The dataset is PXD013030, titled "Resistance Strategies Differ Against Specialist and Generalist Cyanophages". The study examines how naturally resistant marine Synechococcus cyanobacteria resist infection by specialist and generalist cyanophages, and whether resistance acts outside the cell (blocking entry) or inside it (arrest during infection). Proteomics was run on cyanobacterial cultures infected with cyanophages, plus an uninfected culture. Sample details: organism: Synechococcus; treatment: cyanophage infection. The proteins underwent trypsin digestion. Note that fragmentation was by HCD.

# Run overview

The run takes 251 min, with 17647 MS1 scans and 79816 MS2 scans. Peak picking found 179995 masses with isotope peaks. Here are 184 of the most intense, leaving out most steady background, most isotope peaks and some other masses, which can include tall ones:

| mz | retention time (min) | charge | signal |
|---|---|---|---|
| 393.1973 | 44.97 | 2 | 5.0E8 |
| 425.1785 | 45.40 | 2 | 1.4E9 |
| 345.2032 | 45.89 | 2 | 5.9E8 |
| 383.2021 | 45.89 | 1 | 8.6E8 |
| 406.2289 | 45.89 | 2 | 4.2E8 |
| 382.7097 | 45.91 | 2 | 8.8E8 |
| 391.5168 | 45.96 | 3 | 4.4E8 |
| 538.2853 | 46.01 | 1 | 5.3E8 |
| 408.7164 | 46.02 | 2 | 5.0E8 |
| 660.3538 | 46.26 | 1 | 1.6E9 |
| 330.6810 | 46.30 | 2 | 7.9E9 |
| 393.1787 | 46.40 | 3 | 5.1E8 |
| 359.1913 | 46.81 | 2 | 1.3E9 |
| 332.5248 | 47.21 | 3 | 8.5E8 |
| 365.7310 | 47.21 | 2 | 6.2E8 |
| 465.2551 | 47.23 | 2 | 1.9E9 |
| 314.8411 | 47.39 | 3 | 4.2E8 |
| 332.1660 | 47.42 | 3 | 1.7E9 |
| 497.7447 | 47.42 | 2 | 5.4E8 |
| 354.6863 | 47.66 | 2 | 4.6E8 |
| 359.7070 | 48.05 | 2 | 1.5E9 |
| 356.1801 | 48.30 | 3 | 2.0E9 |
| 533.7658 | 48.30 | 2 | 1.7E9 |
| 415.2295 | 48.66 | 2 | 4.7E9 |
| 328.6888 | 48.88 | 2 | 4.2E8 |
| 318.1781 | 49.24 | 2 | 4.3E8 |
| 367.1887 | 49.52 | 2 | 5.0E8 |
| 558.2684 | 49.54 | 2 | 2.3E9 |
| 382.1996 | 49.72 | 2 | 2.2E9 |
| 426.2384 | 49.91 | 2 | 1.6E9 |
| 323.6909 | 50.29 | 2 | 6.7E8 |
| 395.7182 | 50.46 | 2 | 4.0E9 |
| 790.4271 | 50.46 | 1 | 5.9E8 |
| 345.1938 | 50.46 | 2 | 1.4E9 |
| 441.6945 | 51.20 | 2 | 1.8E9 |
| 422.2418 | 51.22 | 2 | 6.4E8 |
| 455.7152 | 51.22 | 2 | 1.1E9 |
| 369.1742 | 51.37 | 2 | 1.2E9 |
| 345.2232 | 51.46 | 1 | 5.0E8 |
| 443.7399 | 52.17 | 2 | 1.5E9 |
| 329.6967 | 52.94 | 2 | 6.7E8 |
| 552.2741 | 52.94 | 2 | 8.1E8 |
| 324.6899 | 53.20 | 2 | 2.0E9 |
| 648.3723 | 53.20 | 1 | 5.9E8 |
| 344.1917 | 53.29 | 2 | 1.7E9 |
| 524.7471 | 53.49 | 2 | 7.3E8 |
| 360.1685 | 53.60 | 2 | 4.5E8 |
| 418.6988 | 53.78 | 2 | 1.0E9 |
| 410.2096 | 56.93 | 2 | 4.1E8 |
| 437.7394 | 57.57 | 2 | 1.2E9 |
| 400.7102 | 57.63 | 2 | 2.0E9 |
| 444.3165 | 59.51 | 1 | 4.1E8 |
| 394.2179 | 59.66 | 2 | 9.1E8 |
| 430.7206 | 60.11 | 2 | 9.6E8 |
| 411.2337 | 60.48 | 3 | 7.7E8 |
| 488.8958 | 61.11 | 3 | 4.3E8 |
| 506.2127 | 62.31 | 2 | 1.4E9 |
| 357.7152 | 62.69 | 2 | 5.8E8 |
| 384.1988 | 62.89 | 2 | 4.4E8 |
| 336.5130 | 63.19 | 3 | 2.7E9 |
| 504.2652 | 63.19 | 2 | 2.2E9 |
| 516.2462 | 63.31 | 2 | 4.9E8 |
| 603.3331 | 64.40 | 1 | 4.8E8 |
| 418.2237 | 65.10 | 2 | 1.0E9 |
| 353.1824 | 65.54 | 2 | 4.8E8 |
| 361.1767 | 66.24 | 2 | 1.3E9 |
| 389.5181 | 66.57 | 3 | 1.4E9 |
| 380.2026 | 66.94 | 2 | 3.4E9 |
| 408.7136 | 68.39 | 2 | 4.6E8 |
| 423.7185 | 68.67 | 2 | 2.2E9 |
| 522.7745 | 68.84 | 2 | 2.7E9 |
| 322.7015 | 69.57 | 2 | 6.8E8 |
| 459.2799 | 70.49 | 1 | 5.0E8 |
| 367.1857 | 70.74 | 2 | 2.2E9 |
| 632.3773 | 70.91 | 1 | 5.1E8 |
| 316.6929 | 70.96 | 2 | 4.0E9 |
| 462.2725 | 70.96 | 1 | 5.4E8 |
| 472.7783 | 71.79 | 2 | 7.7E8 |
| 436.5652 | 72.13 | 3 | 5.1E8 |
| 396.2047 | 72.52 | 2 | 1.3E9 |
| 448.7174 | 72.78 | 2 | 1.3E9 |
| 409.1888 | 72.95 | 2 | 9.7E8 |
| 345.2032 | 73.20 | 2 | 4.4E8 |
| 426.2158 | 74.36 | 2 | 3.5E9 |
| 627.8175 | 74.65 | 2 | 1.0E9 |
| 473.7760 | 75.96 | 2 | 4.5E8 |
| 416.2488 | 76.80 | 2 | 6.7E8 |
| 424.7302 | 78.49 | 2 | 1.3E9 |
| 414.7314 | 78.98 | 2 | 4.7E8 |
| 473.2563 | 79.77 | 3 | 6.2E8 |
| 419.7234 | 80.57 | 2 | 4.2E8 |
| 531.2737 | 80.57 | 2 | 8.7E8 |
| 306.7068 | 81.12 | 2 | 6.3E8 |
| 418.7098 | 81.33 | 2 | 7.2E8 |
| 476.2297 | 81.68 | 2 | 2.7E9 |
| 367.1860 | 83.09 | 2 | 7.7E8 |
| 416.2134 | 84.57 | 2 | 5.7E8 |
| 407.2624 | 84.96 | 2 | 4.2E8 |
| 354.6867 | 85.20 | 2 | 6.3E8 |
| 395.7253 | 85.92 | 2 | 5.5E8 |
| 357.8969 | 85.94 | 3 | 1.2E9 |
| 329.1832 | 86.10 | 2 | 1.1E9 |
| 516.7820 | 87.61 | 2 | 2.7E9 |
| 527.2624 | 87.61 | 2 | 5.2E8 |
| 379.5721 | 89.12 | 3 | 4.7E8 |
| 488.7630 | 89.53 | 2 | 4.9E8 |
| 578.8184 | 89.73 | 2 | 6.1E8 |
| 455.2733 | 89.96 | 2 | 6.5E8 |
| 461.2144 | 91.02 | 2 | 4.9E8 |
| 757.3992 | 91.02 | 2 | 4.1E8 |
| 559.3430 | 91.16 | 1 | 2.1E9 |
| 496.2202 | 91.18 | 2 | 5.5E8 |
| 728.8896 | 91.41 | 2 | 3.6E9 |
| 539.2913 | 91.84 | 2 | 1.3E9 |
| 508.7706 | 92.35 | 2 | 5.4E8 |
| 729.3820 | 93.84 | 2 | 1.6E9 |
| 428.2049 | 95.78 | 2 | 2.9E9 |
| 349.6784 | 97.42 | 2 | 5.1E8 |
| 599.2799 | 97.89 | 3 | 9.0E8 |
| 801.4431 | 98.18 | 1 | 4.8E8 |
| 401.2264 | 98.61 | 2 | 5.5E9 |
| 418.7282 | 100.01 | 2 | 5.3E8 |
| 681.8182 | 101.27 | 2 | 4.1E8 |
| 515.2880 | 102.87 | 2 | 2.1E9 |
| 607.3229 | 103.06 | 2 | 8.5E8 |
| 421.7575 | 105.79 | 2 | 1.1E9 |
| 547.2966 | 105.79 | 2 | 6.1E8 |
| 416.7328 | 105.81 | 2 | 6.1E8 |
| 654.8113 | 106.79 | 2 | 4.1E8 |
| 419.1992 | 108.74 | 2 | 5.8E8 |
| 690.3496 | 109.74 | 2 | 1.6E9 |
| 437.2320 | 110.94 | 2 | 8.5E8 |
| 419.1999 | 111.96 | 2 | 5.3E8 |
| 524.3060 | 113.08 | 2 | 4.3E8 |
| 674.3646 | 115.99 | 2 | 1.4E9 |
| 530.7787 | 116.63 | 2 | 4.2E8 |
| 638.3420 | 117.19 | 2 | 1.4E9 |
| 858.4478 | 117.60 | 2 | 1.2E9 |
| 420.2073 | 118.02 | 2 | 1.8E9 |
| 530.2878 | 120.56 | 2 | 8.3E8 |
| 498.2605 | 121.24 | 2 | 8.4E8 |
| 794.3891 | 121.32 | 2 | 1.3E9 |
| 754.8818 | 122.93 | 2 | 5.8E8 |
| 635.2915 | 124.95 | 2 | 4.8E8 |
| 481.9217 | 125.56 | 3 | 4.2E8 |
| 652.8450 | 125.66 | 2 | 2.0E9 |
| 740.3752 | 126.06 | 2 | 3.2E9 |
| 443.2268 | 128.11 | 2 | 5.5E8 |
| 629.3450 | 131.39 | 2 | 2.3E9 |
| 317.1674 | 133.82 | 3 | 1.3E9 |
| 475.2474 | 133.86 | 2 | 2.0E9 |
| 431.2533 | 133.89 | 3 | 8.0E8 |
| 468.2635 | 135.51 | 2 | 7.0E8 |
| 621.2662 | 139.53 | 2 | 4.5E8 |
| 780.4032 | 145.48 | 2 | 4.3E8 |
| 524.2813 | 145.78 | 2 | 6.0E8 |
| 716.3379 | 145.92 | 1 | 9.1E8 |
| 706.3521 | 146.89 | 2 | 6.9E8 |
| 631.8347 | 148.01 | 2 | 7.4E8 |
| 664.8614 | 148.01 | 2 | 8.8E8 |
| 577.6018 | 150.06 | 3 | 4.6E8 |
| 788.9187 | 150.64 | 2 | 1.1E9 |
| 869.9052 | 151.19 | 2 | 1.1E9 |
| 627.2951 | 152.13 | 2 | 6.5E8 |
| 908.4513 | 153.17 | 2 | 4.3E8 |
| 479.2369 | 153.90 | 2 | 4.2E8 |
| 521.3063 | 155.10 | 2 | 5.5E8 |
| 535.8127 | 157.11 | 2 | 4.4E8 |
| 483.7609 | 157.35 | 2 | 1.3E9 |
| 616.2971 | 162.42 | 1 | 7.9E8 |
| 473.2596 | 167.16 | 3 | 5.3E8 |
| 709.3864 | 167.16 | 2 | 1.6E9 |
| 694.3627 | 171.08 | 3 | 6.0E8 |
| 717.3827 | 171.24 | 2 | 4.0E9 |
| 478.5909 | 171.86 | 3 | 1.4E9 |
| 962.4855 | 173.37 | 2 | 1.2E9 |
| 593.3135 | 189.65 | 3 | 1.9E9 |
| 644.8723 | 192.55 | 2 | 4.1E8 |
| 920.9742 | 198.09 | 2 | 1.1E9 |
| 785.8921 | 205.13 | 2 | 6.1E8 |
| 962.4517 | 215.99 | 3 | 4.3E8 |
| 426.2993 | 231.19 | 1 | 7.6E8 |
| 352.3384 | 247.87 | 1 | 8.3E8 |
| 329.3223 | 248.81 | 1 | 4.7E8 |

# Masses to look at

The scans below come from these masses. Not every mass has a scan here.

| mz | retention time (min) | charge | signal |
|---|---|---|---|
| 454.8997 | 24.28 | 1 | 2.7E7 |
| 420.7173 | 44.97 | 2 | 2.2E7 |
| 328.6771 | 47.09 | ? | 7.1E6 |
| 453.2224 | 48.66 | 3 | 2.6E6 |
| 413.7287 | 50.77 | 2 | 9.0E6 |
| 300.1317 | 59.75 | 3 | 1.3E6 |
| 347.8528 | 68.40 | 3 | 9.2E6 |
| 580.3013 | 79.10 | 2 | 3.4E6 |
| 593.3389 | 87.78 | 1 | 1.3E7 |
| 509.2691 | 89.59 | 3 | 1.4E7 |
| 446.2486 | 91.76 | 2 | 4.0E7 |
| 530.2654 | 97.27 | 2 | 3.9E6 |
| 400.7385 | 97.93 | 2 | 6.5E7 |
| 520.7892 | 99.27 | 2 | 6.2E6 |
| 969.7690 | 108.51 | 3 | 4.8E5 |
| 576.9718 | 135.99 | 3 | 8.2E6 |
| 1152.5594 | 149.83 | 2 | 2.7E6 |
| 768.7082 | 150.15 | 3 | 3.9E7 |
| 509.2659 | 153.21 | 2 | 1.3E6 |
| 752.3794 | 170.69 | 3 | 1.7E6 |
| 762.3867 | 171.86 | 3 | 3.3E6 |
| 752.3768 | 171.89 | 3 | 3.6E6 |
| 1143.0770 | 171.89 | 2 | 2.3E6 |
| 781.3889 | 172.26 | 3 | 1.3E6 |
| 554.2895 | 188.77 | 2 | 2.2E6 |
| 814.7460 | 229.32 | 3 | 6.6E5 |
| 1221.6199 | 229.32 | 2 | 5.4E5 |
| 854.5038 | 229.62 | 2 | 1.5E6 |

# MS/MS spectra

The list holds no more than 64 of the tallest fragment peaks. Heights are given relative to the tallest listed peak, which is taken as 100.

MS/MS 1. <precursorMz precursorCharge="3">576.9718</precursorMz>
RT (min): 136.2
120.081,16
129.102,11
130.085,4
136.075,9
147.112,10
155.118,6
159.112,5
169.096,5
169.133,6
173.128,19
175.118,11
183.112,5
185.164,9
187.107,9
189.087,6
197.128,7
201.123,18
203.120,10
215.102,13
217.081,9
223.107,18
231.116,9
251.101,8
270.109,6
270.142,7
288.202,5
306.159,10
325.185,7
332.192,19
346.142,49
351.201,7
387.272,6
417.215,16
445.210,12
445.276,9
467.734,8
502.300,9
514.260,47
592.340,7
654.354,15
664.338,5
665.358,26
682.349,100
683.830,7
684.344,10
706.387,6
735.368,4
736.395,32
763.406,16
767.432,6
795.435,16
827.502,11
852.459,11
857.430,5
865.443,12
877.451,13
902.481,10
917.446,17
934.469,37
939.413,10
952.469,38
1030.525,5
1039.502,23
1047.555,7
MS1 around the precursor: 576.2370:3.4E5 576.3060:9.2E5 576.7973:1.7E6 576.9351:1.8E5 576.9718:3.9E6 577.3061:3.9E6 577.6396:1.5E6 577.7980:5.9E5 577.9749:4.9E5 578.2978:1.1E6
Rank 1: REVEPALGNGNFLGQK
Confidence in the match: confident, 99%
Fragment ions: b6 682.349 | b4 514.260 | y9 934.469 | y3 332.192 | y9-NH3 917.446 | immonium F 120.081 | y7 763.406 | b7 795.435 | a6 654.354 | y8 877.451 | b8 852.459 | y1-H2O 129.102 | y1 147.112 | b5++ 306.159 | y4 445.276 | y9++ 467.734 | y10 1047.555 | y5 592.340 | y6 706.387 | b6-H2O 664.338 | y10-NH3 1030.525 | internal PA 169.096 | y1-NH3 130.085

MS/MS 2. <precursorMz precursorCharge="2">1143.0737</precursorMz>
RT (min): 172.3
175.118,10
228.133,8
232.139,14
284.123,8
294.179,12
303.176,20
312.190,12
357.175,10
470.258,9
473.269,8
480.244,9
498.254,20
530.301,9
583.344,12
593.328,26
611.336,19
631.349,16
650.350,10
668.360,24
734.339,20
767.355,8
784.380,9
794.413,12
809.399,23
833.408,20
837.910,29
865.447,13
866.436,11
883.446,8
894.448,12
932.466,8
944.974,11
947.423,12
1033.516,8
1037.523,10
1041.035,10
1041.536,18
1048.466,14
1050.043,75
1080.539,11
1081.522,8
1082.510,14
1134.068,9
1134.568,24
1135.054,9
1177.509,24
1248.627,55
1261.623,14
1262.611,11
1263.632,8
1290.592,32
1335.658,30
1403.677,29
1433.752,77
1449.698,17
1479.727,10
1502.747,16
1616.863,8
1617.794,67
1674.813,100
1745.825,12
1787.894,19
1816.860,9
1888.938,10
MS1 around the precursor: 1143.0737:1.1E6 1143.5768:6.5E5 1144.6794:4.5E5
Rank 1: GEPLTLGPANSPASQAYTNIAGR
Confidence in the match: confident, 99%
Fragment ions: y17 1674.813 | y21++ 1050.043 | y16 1617.794 | y12 1248.627 | y13 1335.658 | b15-NH3 1403.677 | y17++ 837.910 | b6-H2O 593.328 | b7 668.360 | b12 1134.568 | y16++ 809.399 | b5 498.254 | y3 303.176 | b6 611.336 | y18 1787.894 | y21-NH3++ 1041.536 | y14 1449.698 | y6 631.349 | y2 232.139 | y8 865.447 | y7 794.413 | internal PLT-H2O 294.179 | internal PLT 312.190 | a6 583.344 | y18++ 894.448 | y19++ 944.974 | y10 1080.539 | b11 1037.523 | b7-H2O 650.350 | y19 1888.938 | y21-H2O++ 1041.035 | y1 175.118 | b5-H2O 480.244 | precursor-H2O++ 1134.068 | a5 470.258 | y5 530.301 | b3 284.123 | internal NI 228.133

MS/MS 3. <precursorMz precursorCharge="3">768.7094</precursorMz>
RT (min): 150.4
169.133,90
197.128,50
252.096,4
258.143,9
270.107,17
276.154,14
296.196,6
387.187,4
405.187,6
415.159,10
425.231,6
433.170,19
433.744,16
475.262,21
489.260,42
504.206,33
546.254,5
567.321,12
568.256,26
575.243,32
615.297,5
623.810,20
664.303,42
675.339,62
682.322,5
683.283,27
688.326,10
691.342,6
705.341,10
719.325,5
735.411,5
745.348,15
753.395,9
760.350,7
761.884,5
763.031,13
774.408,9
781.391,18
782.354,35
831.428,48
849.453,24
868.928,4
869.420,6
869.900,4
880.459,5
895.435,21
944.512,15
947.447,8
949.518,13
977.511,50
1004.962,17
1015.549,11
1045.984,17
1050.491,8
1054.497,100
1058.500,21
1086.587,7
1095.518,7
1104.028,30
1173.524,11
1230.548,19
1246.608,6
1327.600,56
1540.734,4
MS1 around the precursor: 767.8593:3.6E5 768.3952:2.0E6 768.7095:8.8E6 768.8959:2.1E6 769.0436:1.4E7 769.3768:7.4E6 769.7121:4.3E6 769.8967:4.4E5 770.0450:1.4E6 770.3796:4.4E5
Rank 1: PVVDRPANQPGDYLVDYEEK
Confidence in the match: confident, 99%
Fragment ions: y18++ 1054.497 | a2 169.133 | y11 1327.600 | b9 977.511 | b2 197.128 | y11++ 664.303 | b9++ 489.260 | y6 782.354 | y19++ 1104.028 | y5 683.283 | y4 568.256 | b8 849.453 | y7 895.435 | y8 1058.500 | b12++ 623.810 | internal PGDY 433.170 | y10 1230.548 | y18-NH3++ 1045.984 | y17++ 1004.962 | internal PGD 270.107 | y2 276.154 | precursor-NH3+++ 763.031 | a9 949.518 | b5 567.321 | y9 1173.524 | b13++ 705.341 | y2-H2O 258.143 | y16++ 947.447 | y19-NH3++ 1095.518 | b8++ 425.231 | b3 296.196 | b12 1246.608 | b12-NH3++ 615.297 | internal PGDYL 546.254 | b14++ 761.884 | y12-H2O++ 719.325 | b7 735.411 | y3-H2O 387.187 | b16++ 868.928

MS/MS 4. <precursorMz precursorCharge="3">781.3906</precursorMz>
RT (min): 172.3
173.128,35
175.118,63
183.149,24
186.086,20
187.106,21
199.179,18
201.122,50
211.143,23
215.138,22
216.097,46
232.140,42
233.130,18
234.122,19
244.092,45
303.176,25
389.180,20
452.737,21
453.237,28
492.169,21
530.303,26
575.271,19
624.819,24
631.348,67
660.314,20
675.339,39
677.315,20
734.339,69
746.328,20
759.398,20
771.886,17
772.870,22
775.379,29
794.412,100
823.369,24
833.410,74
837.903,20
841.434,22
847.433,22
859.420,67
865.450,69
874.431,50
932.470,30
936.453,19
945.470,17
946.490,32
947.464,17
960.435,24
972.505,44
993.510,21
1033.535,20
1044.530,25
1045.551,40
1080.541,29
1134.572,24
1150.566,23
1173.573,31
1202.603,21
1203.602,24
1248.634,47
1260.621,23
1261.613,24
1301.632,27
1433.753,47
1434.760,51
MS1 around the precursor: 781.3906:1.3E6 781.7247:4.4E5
Against scan 2, the neutral mass is about 57.02 Da heavier. Recurring here: scan 2's y3, y5, y6, y7, y8, y10, y12 and y17++.
Rank 1: [Carbamidomethyl]-GEPLTLGPANSPASQAYTNIAGR
Confidence in the match: possible, 55%
Competing matches: GE[Carbamidomethyl]PLTLGPANSPASQAYTNIAGR (unlikely, 15%)
The peaks do not settle the modification site.
Fragment ions, taking the likeliest candidate: y7 794.412 | y8 865.450 | y6 631.348 | y1 175.118 | y12 1248.634 | a2 216.097 | b2 244.092 | y2 232.140 | y10 1080.541 | y5 530.303 | y3 303.176 | y12++ 624.819 | y8-H2O 847.433 | y9 993.510 | y17++ 837.903

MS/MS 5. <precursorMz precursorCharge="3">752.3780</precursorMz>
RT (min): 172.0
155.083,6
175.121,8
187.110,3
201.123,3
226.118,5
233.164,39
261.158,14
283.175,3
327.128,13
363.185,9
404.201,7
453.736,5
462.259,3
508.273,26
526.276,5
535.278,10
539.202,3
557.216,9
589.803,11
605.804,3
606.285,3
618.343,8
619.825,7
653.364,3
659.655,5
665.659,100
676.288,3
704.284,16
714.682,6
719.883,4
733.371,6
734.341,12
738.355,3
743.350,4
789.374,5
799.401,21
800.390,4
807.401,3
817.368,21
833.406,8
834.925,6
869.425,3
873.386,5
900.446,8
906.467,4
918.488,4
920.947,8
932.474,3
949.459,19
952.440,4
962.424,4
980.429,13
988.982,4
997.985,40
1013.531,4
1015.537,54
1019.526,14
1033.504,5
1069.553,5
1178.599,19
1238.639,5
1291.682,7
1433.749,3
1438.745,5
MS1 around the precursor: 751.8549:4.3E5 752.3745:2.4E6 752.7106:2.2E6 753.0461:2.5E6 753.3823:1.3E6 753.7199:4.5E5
Rank 1: IFPGGDTEFLYPK[Carbamidomethyl]DGVVSEK
Confidence in the match: likely, 75%
Fragment ions: y18+++ 665.659 | y9 1015.537 | y18++ 997.985 | a2 233.164 | y9++ 508.273 | b8 817.368 | y17++ 949.459 | y10 1178.599 | b2 261.158 | internal PGGD 327.128 | y10++ 589.803 | internal PGGDTE 557.216 | y3 363.185 | y16++ 920.947 | y6 618.343 | y11 1291.682 | y7 733.371 | y14++ 834.925 | y19+++ 714.682 | a8 789.374 | y12 1438.745 | y8 918.488 | y18-H2O++ 988.982 | y12++ 719.883 | internal PK[Carbamidomethyl] 283.175 | y4 462.259 | internal PK[Carbamidomethyl]DGVV 653.364

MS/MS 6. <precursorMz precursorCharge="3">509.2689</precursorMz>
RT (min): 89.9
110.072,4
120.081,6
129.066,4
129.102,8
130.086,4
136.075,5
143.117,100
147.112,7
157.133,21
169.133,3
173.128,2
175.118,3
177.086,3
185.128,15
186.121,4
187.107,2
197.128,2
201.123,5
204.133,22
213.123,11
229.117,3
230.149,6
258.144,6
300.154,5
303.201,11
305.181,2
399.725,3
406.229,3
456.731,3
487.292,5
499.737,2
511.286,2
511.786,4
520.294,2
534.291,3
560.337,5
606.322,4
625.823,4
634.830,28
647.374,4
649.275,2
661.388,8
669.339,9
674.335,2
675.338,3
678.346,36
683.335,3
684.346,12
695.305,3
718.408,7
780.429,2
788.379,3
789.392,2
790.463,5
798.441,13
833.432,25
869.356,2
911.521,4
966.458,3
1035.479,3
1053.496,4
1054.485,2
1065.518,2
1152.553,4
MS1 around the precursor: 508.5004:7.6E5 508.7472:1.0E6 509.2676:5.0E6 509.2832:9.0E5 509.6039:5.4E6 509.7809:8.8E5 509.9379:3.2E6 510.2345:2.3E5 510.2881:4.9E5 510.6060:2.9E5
Rank 1: [Carbamidomethyl]-LSGGDQLHTGTVVGK
Confidence in the match: likely, 75%
Fragment ions: a1 143.117 | y14++ 678.346 | y13++ 634.830 | y2 204.133 | y8 798.441 | y3 303.201 | y14-H2O++ 669.339 | y1-H2O 129.102 | y7 661.388 | y1 147.112 | a2 230.149 | b2 258.144 | y6 560.337 | internal TV 201.123 | y2-H2O 186.121 | y1-NH3 130.086 | y10-NH3++ 511.786 | y12++ 606.322 | y13-H2O++ 625.823 | y9 911.521 | immonium H 110.072 | b9 966.458 | y8++ 399.725 | y2-NH3 187.107 | y10-H2O++ 511.286 | internal TV-CO 173.128 | y10++ 520.294 | y8-H2O 780.429

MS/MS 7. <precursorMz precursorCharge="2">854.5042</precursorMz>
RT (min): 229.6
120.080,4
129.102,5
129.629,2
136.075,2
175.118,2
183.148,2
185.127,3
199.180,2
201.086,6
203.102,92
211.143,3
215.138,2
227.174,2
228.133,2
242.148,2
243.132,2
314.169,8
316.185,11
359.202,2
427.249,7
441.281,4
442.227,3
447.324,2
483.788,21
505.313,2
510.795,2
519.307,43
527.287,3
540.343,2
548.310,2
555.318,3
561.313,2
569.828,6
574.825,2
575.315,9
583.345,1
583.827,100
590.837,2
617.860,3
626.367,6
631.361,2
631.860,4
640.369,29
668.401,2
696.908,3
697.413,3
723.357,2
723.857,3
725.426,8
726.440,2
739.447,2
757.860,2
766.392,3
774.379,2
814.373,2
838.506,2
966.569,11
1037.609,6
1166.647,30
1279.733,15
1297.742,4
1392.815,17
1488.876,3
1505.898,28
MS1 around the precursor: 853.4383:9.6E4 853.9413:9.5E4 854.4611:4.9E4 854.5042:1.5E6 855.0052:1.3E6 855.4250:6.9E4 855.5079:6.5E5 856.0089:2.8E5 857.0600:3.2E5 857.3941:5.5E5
Rank 1: KGAALNAVQLAELLLPS
Confidence in the match: confident, 99%
Fragment ions: b12++ 583.827 | y2 203.102 | b11++ 519.307 | b12 1166.647 | b13++ 640.369 | b15 1505.898 | b10++ 483.788 | b14 1392.815 | b13 1279.733 | y3 316.185 | b10 966.569 | b12-NH3++ 575.315 | b8 725.426 | internal LAE 314.169 | b9++ 427.249 | internal AE 201.086 | b11 1037.609 | b13-NH3++ 631.860 | b5 441.281 | b6 555.318 | b14++ 13C 697.413 | b14++ 696.908 | internal QLAE 442.227 | b15-NH3 1488.876 | internal AL 185.127 | internal LP 211.143 | internal LL 227.174 | b11-NH3++ 510.795 | internal EL 243.132 | internal LP-CO 183.148 | internal LN 228.133 | internal LL-CO 199.180 | b13-H2O++ 631.361 | b12-H2O++ 574.825 | internal EL-CO 215.138 | internal QL 242.148

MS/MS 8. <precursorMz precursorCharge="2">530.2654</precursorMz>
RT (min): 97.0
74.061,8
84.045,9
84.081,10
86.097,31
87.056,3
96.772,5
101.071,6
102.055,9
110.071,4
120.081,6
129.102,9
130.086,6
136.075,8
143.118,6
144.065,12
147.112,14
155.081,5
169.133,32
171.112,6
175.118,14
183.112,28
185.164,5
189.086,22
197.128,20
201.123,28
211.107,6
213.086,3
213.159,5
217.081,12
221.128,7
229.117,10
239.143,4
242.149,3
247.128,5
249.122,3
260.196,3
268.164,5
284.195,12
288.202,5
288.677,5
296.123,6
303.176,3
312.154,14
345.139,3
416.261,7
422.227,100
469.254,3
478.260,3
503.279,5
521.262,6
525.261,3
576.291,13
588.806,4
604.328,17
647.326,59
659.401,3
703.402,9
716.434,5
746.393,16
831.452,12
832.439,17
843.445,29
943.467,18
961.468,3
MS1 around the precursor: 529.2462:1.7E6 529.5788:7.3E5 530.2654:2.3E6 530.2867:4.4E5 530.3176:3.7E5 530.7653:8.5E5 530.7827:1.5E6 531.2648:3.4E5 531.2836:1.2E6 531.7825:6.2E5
Rank 1: DTPVAC[Carbamidomethyl]LQR
Confidence in the match: confident, 99%
Fragment ions: y7++ 422.227 | y5 647.326 | internal PV-CO 169.133 | immonium L/I 86.097 | y7 843.445 | a2 189.086 | internal PV 197.128 | y6 746.393 | y1 175.118 | y4 576.291 | b2 217.081 | immonium Q-NH3 84.045 | immonium T 74.061 | y3 416.261 | immonium Q 101.071 | precursor-H2O++ 521.262 | b3-H2O 296.123 | internal VA-CO 143.118 | internal VA 171.112 | internal PVA 268.164 | y2 303.176 | internal LQ 242.149

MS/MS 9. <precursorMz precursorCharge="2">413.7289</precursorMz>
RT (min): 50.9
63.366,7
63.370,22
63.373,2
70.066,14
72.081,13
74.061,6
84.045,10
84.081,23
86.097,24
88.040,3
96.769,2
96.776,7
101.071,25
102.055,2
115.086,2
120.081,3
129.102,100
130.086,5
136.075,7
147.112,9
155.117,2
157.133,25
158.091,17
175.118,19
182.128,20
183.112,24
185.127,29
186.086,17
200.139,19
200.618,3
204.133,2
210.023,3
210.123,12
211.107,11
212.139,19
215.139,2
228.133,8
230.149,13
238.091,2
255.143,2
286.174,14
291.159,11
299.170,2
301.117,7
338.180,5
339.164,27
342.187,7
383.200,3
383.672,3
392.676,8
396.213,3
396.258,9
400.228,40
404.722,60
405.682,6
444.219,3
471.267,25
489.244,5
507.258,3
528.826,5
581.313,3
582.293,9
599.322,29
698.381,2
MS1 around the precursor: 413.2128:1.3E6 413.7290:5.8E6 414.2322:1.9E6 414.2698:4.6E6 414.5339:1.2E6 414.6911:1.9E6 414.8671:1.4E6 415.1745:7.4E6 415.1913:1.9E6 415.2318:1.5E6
Rank 1: QVQAPQR
Confidence in the match: confident, 99%
Fragment ions: precursor-H2O++ 404.722 | y3 400.228 | y5 599.322 | b3-NH3 339.164 | y4 471.267 | a1 101.071 | a2 200.139 | y1 175.118 | y1-NH3 158.091 | immonium P 70.066 | immonium V 72.081 | b2-H2O 210.123 | b2-NH3 211.107 | immonium Q-NH3 84.045 | y5-NH3 582.293 | b2 228.133 | b3-H2O 338.180 | b5-NH3 507.258 | y3-NH3 383.200 | internal VQA 299.170

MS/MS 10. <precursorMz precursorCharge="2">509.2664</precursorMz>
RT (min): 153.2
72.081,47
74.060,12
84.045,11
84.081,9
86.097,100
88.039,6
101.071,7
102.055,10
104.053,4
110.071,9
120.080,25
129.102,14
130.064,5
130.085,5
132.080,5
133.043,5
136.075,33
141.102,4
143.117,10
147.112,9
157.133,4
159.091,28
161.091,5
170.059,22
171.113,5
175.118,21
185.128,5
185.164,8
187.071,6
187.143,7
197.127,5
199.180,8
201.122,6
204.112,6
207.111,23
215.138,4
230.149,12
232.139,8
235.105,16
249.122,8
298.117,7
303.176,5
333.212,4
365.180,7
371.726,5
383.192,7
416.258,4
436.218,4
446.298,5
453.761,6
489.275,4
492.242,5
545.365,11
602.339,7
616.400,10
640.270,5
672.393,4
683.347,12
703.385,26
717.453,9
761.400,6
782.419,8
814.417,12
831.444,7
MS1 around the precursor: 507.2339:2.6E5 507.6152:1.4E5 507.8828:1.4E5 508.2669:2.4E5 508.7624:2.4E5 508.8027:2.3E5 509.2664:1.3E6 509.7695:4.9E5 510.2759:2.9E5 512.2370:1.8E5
Rank 1: WQTWLQR
Confidence in the match: confident, 99%
Fragment ions: immonium L/I 86.097 | immonium W 159.091 | y5 703.385 | y1 175.118 | immonium T 74.060 | y6-NH3 814.417 | immonium Q-NH3 84.045 | immonium Q 101.071 | b2-NH3 298.117 | y6 831.444 | y4 602.339 | y2 303.176 | y3 416.258

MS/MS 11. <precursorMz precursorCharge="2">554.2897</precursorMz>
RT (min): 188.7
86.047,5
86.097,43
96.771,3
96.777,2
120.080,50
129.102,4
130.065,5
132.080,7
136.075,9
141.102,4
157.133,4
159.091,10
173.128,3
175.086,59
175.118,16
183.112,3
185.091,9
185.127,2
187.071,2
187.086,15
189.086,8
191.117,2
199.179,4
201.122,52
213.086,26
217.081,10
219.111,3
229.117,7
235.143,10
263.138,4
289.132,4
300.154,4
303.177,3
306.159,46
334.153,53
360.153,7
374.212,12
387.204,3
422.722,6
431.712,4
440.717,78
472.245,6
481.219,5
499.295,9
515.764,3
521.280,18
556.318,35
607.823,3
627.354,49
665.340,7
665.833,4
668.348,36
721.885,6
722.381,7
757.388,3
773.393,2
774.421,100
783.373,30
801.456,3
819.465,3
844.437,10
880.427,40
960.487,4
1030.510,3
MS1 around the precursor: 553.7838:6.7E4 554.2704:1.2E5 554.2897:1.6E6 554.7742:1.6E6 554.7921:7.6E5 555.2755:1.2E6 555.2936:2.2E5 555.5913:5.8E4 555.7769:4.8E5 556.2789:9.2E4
Rank 1: FWFAGPNLR
Confidence in the match: confident, 99%
Fragment ions: y7 774.421 | b2 334.153 | immonium F 120.080 | y6 627.354 | a2 306.159 | immonium L/I 86.097 | y5 556.318 | y1 175.118 | immonium W 159.091 | y4 499.295 | y8-NH3++ 472.245 | b3 481.219 | y7-NH3 757.388 | internal FA 219.111 | internal FA-CO 191.117
Probably co-isolated: DLPDFFAQR [z=2] - b2 229.117 | y2 303.177 | y3 374.212 | y4 521.280 | y5 668.348 | y6 783.373 | y7 880.427

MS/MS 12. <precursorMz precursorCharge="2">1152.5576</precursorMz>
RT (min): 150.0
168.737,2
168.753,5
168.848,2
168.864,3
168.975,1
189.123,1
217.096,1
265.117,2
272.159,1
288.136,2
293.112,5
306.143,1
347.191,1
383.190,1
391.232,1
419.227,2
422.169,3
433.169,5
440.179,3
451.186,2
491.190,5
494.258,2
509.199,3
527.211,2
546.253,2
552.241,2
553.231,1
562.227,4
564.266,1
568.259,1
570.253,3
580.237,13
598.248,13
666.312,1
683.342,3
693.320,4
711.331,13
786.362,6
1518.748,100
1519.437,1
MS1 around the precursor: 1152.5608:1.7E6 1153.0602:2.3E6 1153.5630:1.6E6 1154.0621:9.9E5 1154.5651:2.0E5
Rank 1: PVVDRPANQPGDYLVDYEEK
Confidence in the match: possible, 60%
Fragment ions: y4 568.259

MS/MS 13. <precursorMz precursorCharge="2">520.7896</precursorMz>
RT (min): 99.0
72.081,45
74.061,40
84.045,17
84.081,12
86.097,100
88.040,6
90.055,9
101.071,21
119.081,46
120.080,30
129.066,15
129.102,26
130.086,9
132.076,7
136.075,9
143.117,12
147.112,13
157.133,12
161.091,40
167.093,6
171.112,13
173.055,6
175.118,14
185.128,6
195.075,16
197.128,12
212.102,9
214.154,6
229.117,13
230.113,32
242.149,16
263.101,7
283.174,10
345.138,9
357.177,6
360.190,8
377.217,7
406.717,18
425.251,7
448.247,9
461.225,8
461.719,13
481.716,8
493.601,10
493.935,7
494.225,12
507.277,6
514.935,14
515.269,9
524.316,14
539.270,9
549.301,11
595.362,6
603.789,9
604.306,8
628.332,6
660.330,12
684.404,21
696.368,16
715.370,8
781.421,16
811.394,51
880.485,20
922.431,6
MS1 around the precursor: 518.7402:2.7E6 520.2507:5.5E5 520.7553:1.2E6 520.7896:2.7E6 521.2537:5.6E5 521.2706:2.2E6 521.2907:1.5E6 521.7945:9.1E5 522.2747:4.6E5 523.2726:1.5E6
Rank 1: GALDPK[Carbamidomethyl]AAVAA
Confidence in the match: likely, 70%
Fragment ions: immonium L/I 86.097 | immonium V 72.081 | y2 161.091 | y7 684.404 | a2 101.071 | b9 880.485 | b8 781.421 | b3 242.149 | b2 129.066 | internal PK[Carbamidomethyl]AAV 524.316 | y9-NH3++ 448.247 | y1 90.055 | internal PK[Carbamidomethyl]AA 425.251 | a3 214.154 | immonium D 88.040 | b4 357.177

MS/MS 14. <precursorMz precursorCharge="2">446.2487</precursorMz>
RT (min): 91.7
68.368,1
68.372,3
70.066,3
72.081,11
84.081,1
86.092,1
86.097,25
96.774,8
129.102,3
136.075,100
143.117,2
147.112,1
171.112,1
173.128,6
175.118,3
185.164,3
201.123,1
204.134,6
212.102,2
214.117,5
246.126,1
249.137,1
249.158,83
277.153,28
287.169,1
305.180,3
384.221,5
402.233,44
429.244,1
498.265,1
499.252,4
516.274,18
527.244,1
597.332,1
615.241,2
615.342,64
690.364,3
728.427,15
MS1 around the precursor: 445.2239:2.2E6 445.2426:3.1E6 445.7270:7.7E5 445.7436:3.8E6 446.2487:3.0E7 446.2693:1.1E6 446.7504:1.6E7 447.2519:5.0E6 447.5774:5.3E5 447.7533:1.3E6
Rank 1: YLVNPTGK
Confidence in the match: confident, 99%
Fragment ions: immonium Y 136.075 | a2 249.158 | y6 615.342 | y4 402.233 | b2 277.153 | immonium L/I 86.097 | y5 516.274 | y7 728.427 | immonium V 72.081 | y2 204.134 | internal VN 214.117 | y4-H2O 384.221 | y5-NH3 499.252 | y3 305.180 | y1-H2O 129.102 | immonium P 70.066 | internal NP 212.102 | y1 147.112 | y5-H2O 498.265 | y3-H2O 287.169 | y6-H2O 597.332 | immonium K-NH3 84.081

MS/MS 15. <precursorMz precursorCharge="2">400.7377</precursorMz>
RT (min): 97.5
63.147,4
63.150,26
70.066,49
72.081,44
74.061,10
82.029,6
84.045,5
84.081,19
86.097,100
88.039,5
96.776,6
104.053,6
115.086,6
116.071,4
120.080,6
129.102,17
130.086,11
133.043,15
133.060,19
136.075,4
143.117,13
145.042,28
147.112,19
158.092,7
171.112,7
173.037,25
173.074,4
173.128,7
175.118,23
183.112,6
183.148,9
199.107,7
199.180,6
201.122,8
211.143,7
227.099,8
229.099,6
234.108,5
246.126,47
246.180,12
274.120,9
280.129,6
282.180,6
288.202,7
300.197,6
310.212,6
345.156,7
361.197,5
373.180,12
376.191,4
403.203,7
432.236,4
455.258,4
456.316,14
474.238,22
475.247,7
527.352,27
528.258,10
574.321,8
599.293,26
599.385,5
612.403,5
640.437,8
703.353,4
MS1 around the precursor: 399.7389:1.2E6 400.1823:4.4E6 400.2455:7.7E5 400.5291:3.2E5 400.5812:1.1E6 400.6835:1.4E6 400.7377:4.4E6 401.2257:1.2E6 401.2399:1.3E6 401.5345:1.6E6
Rank 1: C[Carbamidomethyl]LAPIVK
Confidence in the match: probable, 95%
Fragment ions: immonium L/I 86.097 | immonium P 70.066 | a2 246.126 | immonium V 72.081 | y5 527.352 | immonium K-NH3 84.081 | y1 147.112 | y1-H2O 129.102 | a1 133.043 | y4 456.316 | y2 246.180 | y1-NH3 130.086 | b2 274.120 | internal PI-CO 183.148 | y6 640.437 | b3 345.156 | internal PI 211.143 | internal LAP 282.180 | internal PIV 310.212

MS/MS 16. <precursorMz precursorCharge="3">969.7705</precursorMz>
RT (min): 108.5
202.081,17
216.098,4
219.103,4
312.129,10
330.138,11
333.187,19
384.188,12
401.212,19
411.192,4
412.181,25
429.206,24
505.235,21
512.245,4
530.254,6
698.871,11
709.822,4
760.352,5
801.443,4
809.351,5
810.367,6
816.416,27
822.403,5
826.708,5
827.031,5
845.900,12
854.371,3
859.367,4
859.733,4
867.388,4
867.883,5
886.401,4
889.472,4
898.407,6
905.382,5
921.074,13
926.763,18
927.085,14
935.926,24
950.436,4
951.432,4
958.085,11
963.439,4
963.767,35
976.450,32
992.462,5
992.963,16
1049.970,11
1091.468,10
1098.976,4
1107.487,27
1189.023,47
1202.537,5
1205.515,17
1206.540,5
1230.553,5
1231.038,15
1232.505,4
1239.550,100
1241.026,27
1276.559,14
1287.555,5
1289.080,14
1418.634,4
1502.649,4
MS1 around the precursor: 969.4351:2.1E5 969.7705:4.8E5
Rank 1: GASNVTYDDIHNTGK[Carboxymethyl]ANDC[Carbamidomethyl]PTIGDSAR
Confidence in the match: possible, 40%
Fragment ions: precursor-H2O+++ 963.767 | y9 976.450 | y8 816.416 | b5-NH3 412.181 | b5 429.206 | y5 505.235 | a5 401.212 | y3 333.187 | internal SN 202.081 | y11 1205.515 | y18++ 992.963 | y22-H2O++ 1231.038 | y12 1276.559 | b4 330.138 | y10 1091.468 | b4-H2O 312.129 | b6 530.254 | b23++ 1230.553 | b12 1287.555 | y14++ 760.352 | y16++ 867.883 | b6-H2O 512.245 | y16-NH3++ 859.367 | b5-H2O 411.192 | y20-H2O++ 1098.976 | y14-NH3 1502.649 | b3 216.098

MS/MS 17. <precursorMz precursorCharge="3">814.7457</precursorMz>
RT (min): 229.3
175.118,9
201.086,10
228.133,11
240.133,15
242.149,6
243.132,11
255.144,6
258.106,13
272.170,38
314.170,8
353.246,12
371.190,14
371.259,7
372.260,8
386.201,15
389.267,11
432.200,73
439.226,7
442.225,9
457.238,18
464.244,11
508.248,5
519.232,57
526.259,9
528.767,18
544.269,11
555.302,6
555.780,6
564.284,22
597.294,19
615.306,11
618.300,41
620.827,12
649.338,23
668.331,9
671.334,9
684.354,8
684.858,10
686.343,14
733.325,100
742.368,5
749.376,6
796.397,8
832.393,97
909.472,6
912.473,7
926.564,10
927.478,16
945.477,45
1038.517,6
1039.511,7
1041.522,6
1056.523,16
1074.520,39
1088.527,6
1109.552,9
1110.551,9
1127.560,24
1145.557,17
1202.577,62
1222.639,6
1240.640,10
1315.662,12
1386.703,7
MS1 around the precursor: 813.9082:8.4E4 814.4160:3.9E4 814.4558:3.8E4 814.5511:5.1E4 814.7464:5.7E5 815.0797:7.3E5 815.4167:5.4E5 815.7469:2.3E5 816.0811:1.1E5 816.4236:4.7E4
Rank 1: ASVQASAAQLEALGAELVDVSC[Carbamidomethyl]PR
Confidence in the match: confident, 99%
Fragment ions: y6 733.325 | y7 832.393 | y3 432.200 | y11 1202.577 | y4 519.232 | y8 945.477 | y5 618.300 | y9 1074.520 | y2 272.170 | b12 1127.560 | b7-H2O 597.294 | b5 457.238 | y10 1145.557 | b11 1056.523 | b10 927.478 | b3-H2O 240.133 | b4 386.201 | internal QLE 371.190 | b8 686.343 | internal GAE 258.106 | y12 1315.662 | b6 544.269 | b7 615.306 | internal VQ 228.133 | internal LE 243.132 | b13 1240.640 | internal EA 201.086 | y1 175.118 | b12-H2O 13C 1110.551 | b6-H2O 526.259 | internal AQLE 442.225 | b12-H2O 1109.552 | b8-H2O 668.331 | internal LEA 314.170 | b9-H2O 796.397 | b5-H2O 439.226 | y13 1386.703 | b11-H2O 13C 1039.511 | internal QL 242.149 | y2-NH3 255.144 | b10-H2O 909.472 | b13-H2O 1222.639 | b11-H2O 1038.517

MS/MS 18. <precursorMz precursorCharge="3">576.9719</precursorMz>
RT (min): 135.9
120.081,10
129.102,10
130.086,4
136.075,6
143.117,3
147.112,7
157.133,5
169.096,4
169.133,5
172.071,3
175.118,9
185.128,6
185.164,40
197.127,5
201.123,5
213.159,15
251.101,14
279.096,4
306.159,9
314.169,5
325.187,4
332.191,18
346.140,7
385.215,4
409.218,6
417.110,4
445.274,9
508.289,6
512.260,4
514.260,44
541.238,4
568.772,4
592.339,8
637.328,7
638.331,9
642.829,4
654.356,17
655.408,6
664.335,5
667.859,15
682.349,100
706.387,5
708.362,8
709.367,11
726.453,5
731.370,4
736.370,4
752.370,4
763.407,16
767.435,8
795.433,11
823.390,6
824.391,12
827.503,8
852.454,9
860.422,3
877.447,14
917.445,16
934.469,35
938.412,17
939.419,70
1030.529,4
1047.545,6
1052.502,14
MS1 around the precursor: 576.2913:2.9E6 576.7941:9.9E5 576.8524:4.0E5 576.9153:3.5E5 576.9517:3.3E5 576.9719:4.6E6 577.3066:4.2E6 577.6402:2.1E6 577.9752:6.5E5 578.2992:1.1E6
Same precursor as scan 1 and at about the same time. The peaks in common include that scan's y3, y4, y5, y6, y7, y8, y9 and y10.
Rank 1: REVEPALGNGNFLGQK
Confidence in the match: confident, 99%
Fragment ions: b6 682.349 | b4 514.260 | y9 934.469 | y3 332.191 | a6 654.356 | y9-NH3 917.445 | y7 763.407 | y8 877.447 | b7 795.433 | immonium F 120.081 | y1-H2O 129.102 | b8 852.454 | y4 445.274 | b5++ 306.159 | a7 767.435 | y5 592.339 | y1 147.112 | internal AL 185.128 | y10 1047.545 | internal AL-CO 157.133 | b6-H2O 664.335 | y6 706.387 | y10-NH3 1030.529 | internal PA 169.096 | b10++ 512.260 | b3 385.215 | y1-NH3 130.086 | internal GN 172.071 | y8-NH3 860.422

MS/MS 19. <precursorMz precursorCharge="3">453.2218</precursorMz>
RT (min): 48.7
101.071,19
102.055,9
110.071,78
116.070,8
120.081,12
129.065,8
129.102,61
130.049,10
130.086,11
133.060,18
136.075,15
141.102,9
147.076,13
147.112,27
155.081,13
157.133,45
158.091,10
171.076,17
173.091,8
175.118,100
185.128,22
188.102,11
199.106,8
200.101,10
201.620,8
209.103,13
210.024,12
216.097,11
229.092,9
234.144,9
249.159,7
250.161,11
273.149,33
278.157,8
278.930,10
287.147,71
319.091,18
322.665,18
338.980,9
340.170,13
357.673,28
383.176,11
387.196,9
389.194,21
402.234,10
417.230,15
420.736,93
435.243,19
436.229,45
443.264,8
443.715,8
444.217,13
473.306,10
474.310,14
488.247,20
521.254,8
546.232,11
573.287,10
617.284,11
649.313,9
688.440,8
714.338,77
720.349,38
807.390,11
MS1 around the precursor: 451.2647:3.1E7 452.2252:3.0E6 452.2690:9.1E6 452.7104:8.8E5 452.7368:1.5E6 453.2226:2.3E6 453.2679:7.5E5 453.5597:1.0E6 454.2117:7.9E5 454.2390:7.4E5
Rank 1: HAVQHAPETPDR
Confidence in the match: probable, 90%
Fragment ions: y1 175.118 | immonium H 110.071 | y6 714.338 | b5++ 287.147 | b4 436.229 | y6++ 357.673 | y4 488.247 | immonium Q 101.071 | b6++ 322.665 | b2 209.103 | y5 617.284 | y1-NH3 158.091 | b5 573.287 | immonium E 102.055 | y3 387.196

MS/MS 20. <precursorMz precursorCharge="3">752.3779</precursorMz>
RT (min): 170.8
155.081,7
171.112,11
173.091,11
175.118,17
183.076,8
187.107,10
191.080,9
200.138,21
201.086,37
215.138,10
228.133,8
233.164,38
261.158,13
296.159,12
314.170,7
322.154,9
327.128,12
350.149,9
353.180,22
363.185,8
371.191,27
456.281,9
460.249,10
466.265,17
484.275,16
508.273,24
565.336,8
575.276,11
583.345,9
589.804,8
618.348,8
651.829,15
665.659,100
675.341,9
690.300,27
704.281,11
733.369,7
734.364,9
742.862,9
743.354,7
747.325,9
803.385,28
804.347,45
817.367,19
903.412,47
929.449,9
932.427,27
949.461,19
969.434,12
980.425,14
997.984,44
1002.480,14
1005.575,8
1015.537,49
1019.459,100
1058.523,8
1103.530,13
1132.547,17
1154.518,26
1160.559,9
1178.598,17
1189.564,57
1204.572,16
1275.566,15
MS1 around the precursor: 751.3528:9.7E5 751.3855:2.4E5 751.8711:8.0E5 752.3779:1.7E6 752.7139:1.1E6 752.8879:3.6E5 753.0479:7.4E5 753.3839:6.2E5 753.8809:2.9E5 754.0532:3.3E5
Rank 1: IFPGGDTEFLYPK[Carbamidomethyl]DGVVSEK
Confidence in the match: possible, 40%
Fragment ions: y18+++ 665.659 | y9 1015.537 | y18++ 997.984 | a2 233.164 | internal DGVV 371.191 | y9++ 508.273 | y17++ 949.461 | b8 817.367 | y10 1178.598 | b2 261.158 | internal PGGD 327.128 | y3-H2O++ 173.091 | y10++ 589.804 | y6 618.348 | y3 363.185 | y7 733.369

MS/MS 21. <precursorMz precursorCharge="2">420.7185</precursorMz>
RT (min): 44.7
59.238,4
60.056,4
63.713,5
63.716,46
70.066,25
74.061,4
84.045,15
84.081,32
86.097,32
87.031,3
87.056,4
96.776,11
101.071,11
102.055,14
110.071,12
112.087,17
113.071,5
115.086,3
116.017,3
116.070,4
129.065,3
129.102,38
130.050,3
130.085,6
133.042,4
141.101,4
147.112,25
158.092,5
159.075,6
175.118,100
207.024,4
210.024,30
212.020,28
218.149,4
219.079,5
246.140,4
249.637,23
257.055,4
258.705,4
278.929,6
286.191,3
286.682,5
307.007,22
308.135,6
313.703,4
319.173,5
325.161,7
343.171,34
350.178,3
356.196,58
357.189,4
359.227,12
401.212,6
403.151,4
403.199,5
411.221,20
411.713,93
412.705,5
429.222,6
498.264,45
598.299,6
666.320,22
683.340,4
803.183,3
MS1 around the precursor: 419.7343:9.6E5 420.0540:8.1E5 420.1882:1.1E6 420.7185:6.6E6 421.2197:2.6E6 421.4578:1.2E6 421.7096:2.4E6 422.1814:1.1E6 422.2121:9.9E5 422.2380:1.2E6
Rank 1: EGRPPER
Confidence in the match: unlikely, 30%
Fragment ions: y1 175.118 | precursor-H2O++ 411.713 | y6++ 356.196 | y4 498.264 | b3 343.171 | immonium P 70.066 | y4++ 249.637 | b6 666.320 | immonium R-NH3 112.087 | immonium E-H2O 84.045 | a1 102.055 | b3-H2O 325.161 | a2 159.075 | y3 401.212 | y1-NH3 158.092 | y5-NH3++ 319.173

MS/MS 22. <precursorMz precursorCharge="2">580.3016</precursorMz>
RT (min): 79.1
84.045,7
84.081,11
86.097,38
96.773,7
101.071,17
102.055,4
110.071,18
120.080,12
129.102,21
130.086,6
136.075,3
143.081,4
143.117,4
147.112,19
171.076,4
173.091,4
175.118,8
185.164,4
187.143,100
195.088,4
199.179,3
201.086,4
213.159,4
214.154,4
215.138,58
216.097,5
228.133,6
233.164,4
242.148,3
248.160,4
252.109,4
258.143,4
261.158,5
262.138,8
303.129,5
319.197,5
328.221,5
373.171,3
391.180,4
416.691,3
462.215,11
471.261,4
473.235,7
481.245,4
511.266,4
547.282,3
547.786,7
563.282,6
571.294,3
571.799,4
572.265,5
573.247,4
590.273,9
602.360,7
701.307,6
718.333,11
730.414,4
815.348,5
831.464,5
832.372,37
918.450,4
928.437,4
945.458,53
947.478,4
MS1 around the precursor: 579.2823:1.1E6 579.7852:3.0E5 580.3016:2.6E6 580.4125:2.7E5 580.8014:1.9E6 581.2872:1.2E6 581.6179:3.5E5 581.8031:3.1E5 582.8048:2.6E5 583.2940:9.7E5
Rank 1: TLLNQQAEDK
Confidence in the match: confident, 99%
Fragment ions: a2 187.143 | b2 215.138 | y8 945.458 | immonium L/I 86.097 | y7 832.372 | y1-H2O 129.102 | y1 147.112 | immonium Q 101.071 | y4 462.215 | immonium K-NH3 84.081 | y6 718.333 | y5 590.273 | y2 262.138 | immonium E-H2O 84.045 | y8++ 473.235 | y1-NH3 130.086 | y6-NH3 701.307 | internal LN 228.133 | y5-H2O 572.265 | y7-NH3 815.348 | b3 328.221 | internal AE-CO 173.091 | y5-NH3 573.247 | y3 391.180 | precursor-H2O++ 13C 571.799 | y8-NH3 928.437 | immonium E 102.055 | internal AE 201.086 | precursor-H2O++ 571.294 | y3-H2O 373.171 | y7++ 416.691

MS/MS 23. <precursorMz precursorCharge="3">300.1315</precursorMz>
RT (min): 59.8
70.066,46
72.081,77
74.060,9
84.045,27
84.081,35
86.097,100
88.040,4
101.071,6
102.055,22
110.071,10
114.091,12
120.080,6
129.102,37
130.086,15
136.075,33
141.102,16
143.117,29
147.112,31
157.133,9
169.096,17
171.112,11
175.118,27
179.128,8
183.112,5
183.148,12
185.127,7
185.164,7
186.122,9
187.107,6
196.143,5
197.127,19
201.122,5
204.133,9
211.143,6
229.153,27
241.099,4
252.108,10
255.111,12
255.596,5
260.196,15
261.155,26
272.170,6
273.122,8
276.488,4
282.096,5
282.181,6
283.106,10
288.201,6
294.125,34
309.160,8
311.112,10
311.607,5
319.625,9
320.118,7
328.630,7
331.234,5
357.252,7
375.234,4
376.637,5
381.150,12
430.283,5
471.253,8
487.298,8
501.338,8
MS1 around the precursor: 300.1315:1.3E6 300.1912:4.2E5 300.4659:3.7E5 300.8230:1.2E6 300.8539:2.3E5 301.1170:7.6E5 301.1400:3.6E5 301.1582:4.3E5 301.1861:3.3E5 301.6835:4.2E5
Rank 1: EIEEVGGK and a calcium ion in place of two protons (+37.947 Da), position not fixed by the fragments
Confidence in the match: probable, 90%
Fragment ions: immonium L/I 86.097 | immonium V 72.081 | y1-H2O 129.102 | immonium K-NH3 84.081 | precursor-H2O+++ 294.125 | y1 147.112 | immonium E-H2O 84.045 | y3 261.155 | a1 102.055 | y1-NH3 130.086 | y2-H2O 186.122 | y6-H2O++ 319.625 | y1++ 74.060 | y2 204.133 | y6-NH3++ 320.118 | y6++ 328.630 | y2-NH3 187.107 | y5-NH3++ 255.596

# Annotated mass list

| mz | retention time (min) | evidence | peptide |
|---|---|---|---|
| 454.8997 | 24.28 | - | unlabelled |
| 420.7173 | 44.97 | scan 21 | EGRPPER (only a guess) |
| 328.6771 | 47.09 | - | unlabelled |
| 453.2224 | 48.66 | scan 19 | HAVQHAPETPDR |
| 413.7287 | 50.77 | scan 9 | QVQAPQR |
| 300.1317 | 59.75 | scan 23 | EIEEVGGK + a calcium ion in place of two protons (+37.947 Da) (site open) |
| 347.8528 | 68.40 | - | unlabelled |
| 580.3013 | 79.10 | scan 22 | TLLNQQAEDK |
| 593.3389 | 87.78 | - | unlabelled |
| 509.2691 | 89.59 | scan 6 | [Carbamidomethyl]-LSGGDQLHTGTVVGK (uncertain) |
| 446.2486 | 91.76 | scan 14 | YLVNPTGK |
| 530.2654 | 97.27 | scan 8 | DTPVAC[Carbamidomethyl]LQR |
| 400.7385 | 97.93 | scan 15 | C[Carbamidomethyl]LAPIVK |
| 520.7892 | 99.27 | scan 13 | GALDPK[Carbamidomethyl]AAVAA (uncertain) |
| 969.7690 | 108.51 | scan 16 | GASNVTYDDIHNTGK[Carboxymethyl]ANDC[Carbamidomethyl]PTIGDSAR (only a guess) |
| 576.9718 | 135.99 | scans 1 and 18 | REVEPALGNGNFLGQK |
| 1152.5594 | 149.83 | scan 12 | PVVDRPANQPGDYLVDYEEK (uncertain) |
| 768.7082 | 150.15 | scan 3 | PVVDRPANQPGDYLVDYEEK |
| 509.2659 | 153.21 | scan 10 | WQTWLQR |
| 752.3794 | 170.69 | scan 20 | IFPGGDTEFLYPK[Carbamidomethyl]DGVVSEK (only a guess) |
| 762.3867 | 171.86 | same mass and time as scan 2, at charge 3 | GEPLTLGPANSPASQAYTNIAGR |
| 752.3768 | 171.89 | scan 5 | IFPGGDTEFLYPK[Carbamidomethyl]DGVVSEK (uncertain) |
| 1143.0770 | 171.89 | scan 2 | GEPLTLGPANSPASQAYTNIAGR |
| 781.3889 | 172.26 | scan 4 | [Carbamidomethyl]-GEPLTLGPANSPASQAYTNIAGR (uncertain) |
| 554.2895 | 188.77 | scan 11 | FWFAGPNLR |
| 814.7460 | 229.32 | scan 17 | ASVQASAAQLEALGAELVDVSC[Carbamidomethyl]PR |
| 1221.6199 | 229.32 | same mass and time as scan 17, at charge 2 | ASVQASAAQLEALGAELVDVSC[Carbamidomethyl]PR |
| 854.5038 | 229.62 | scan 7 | KGAALNAVQLAELLLPS |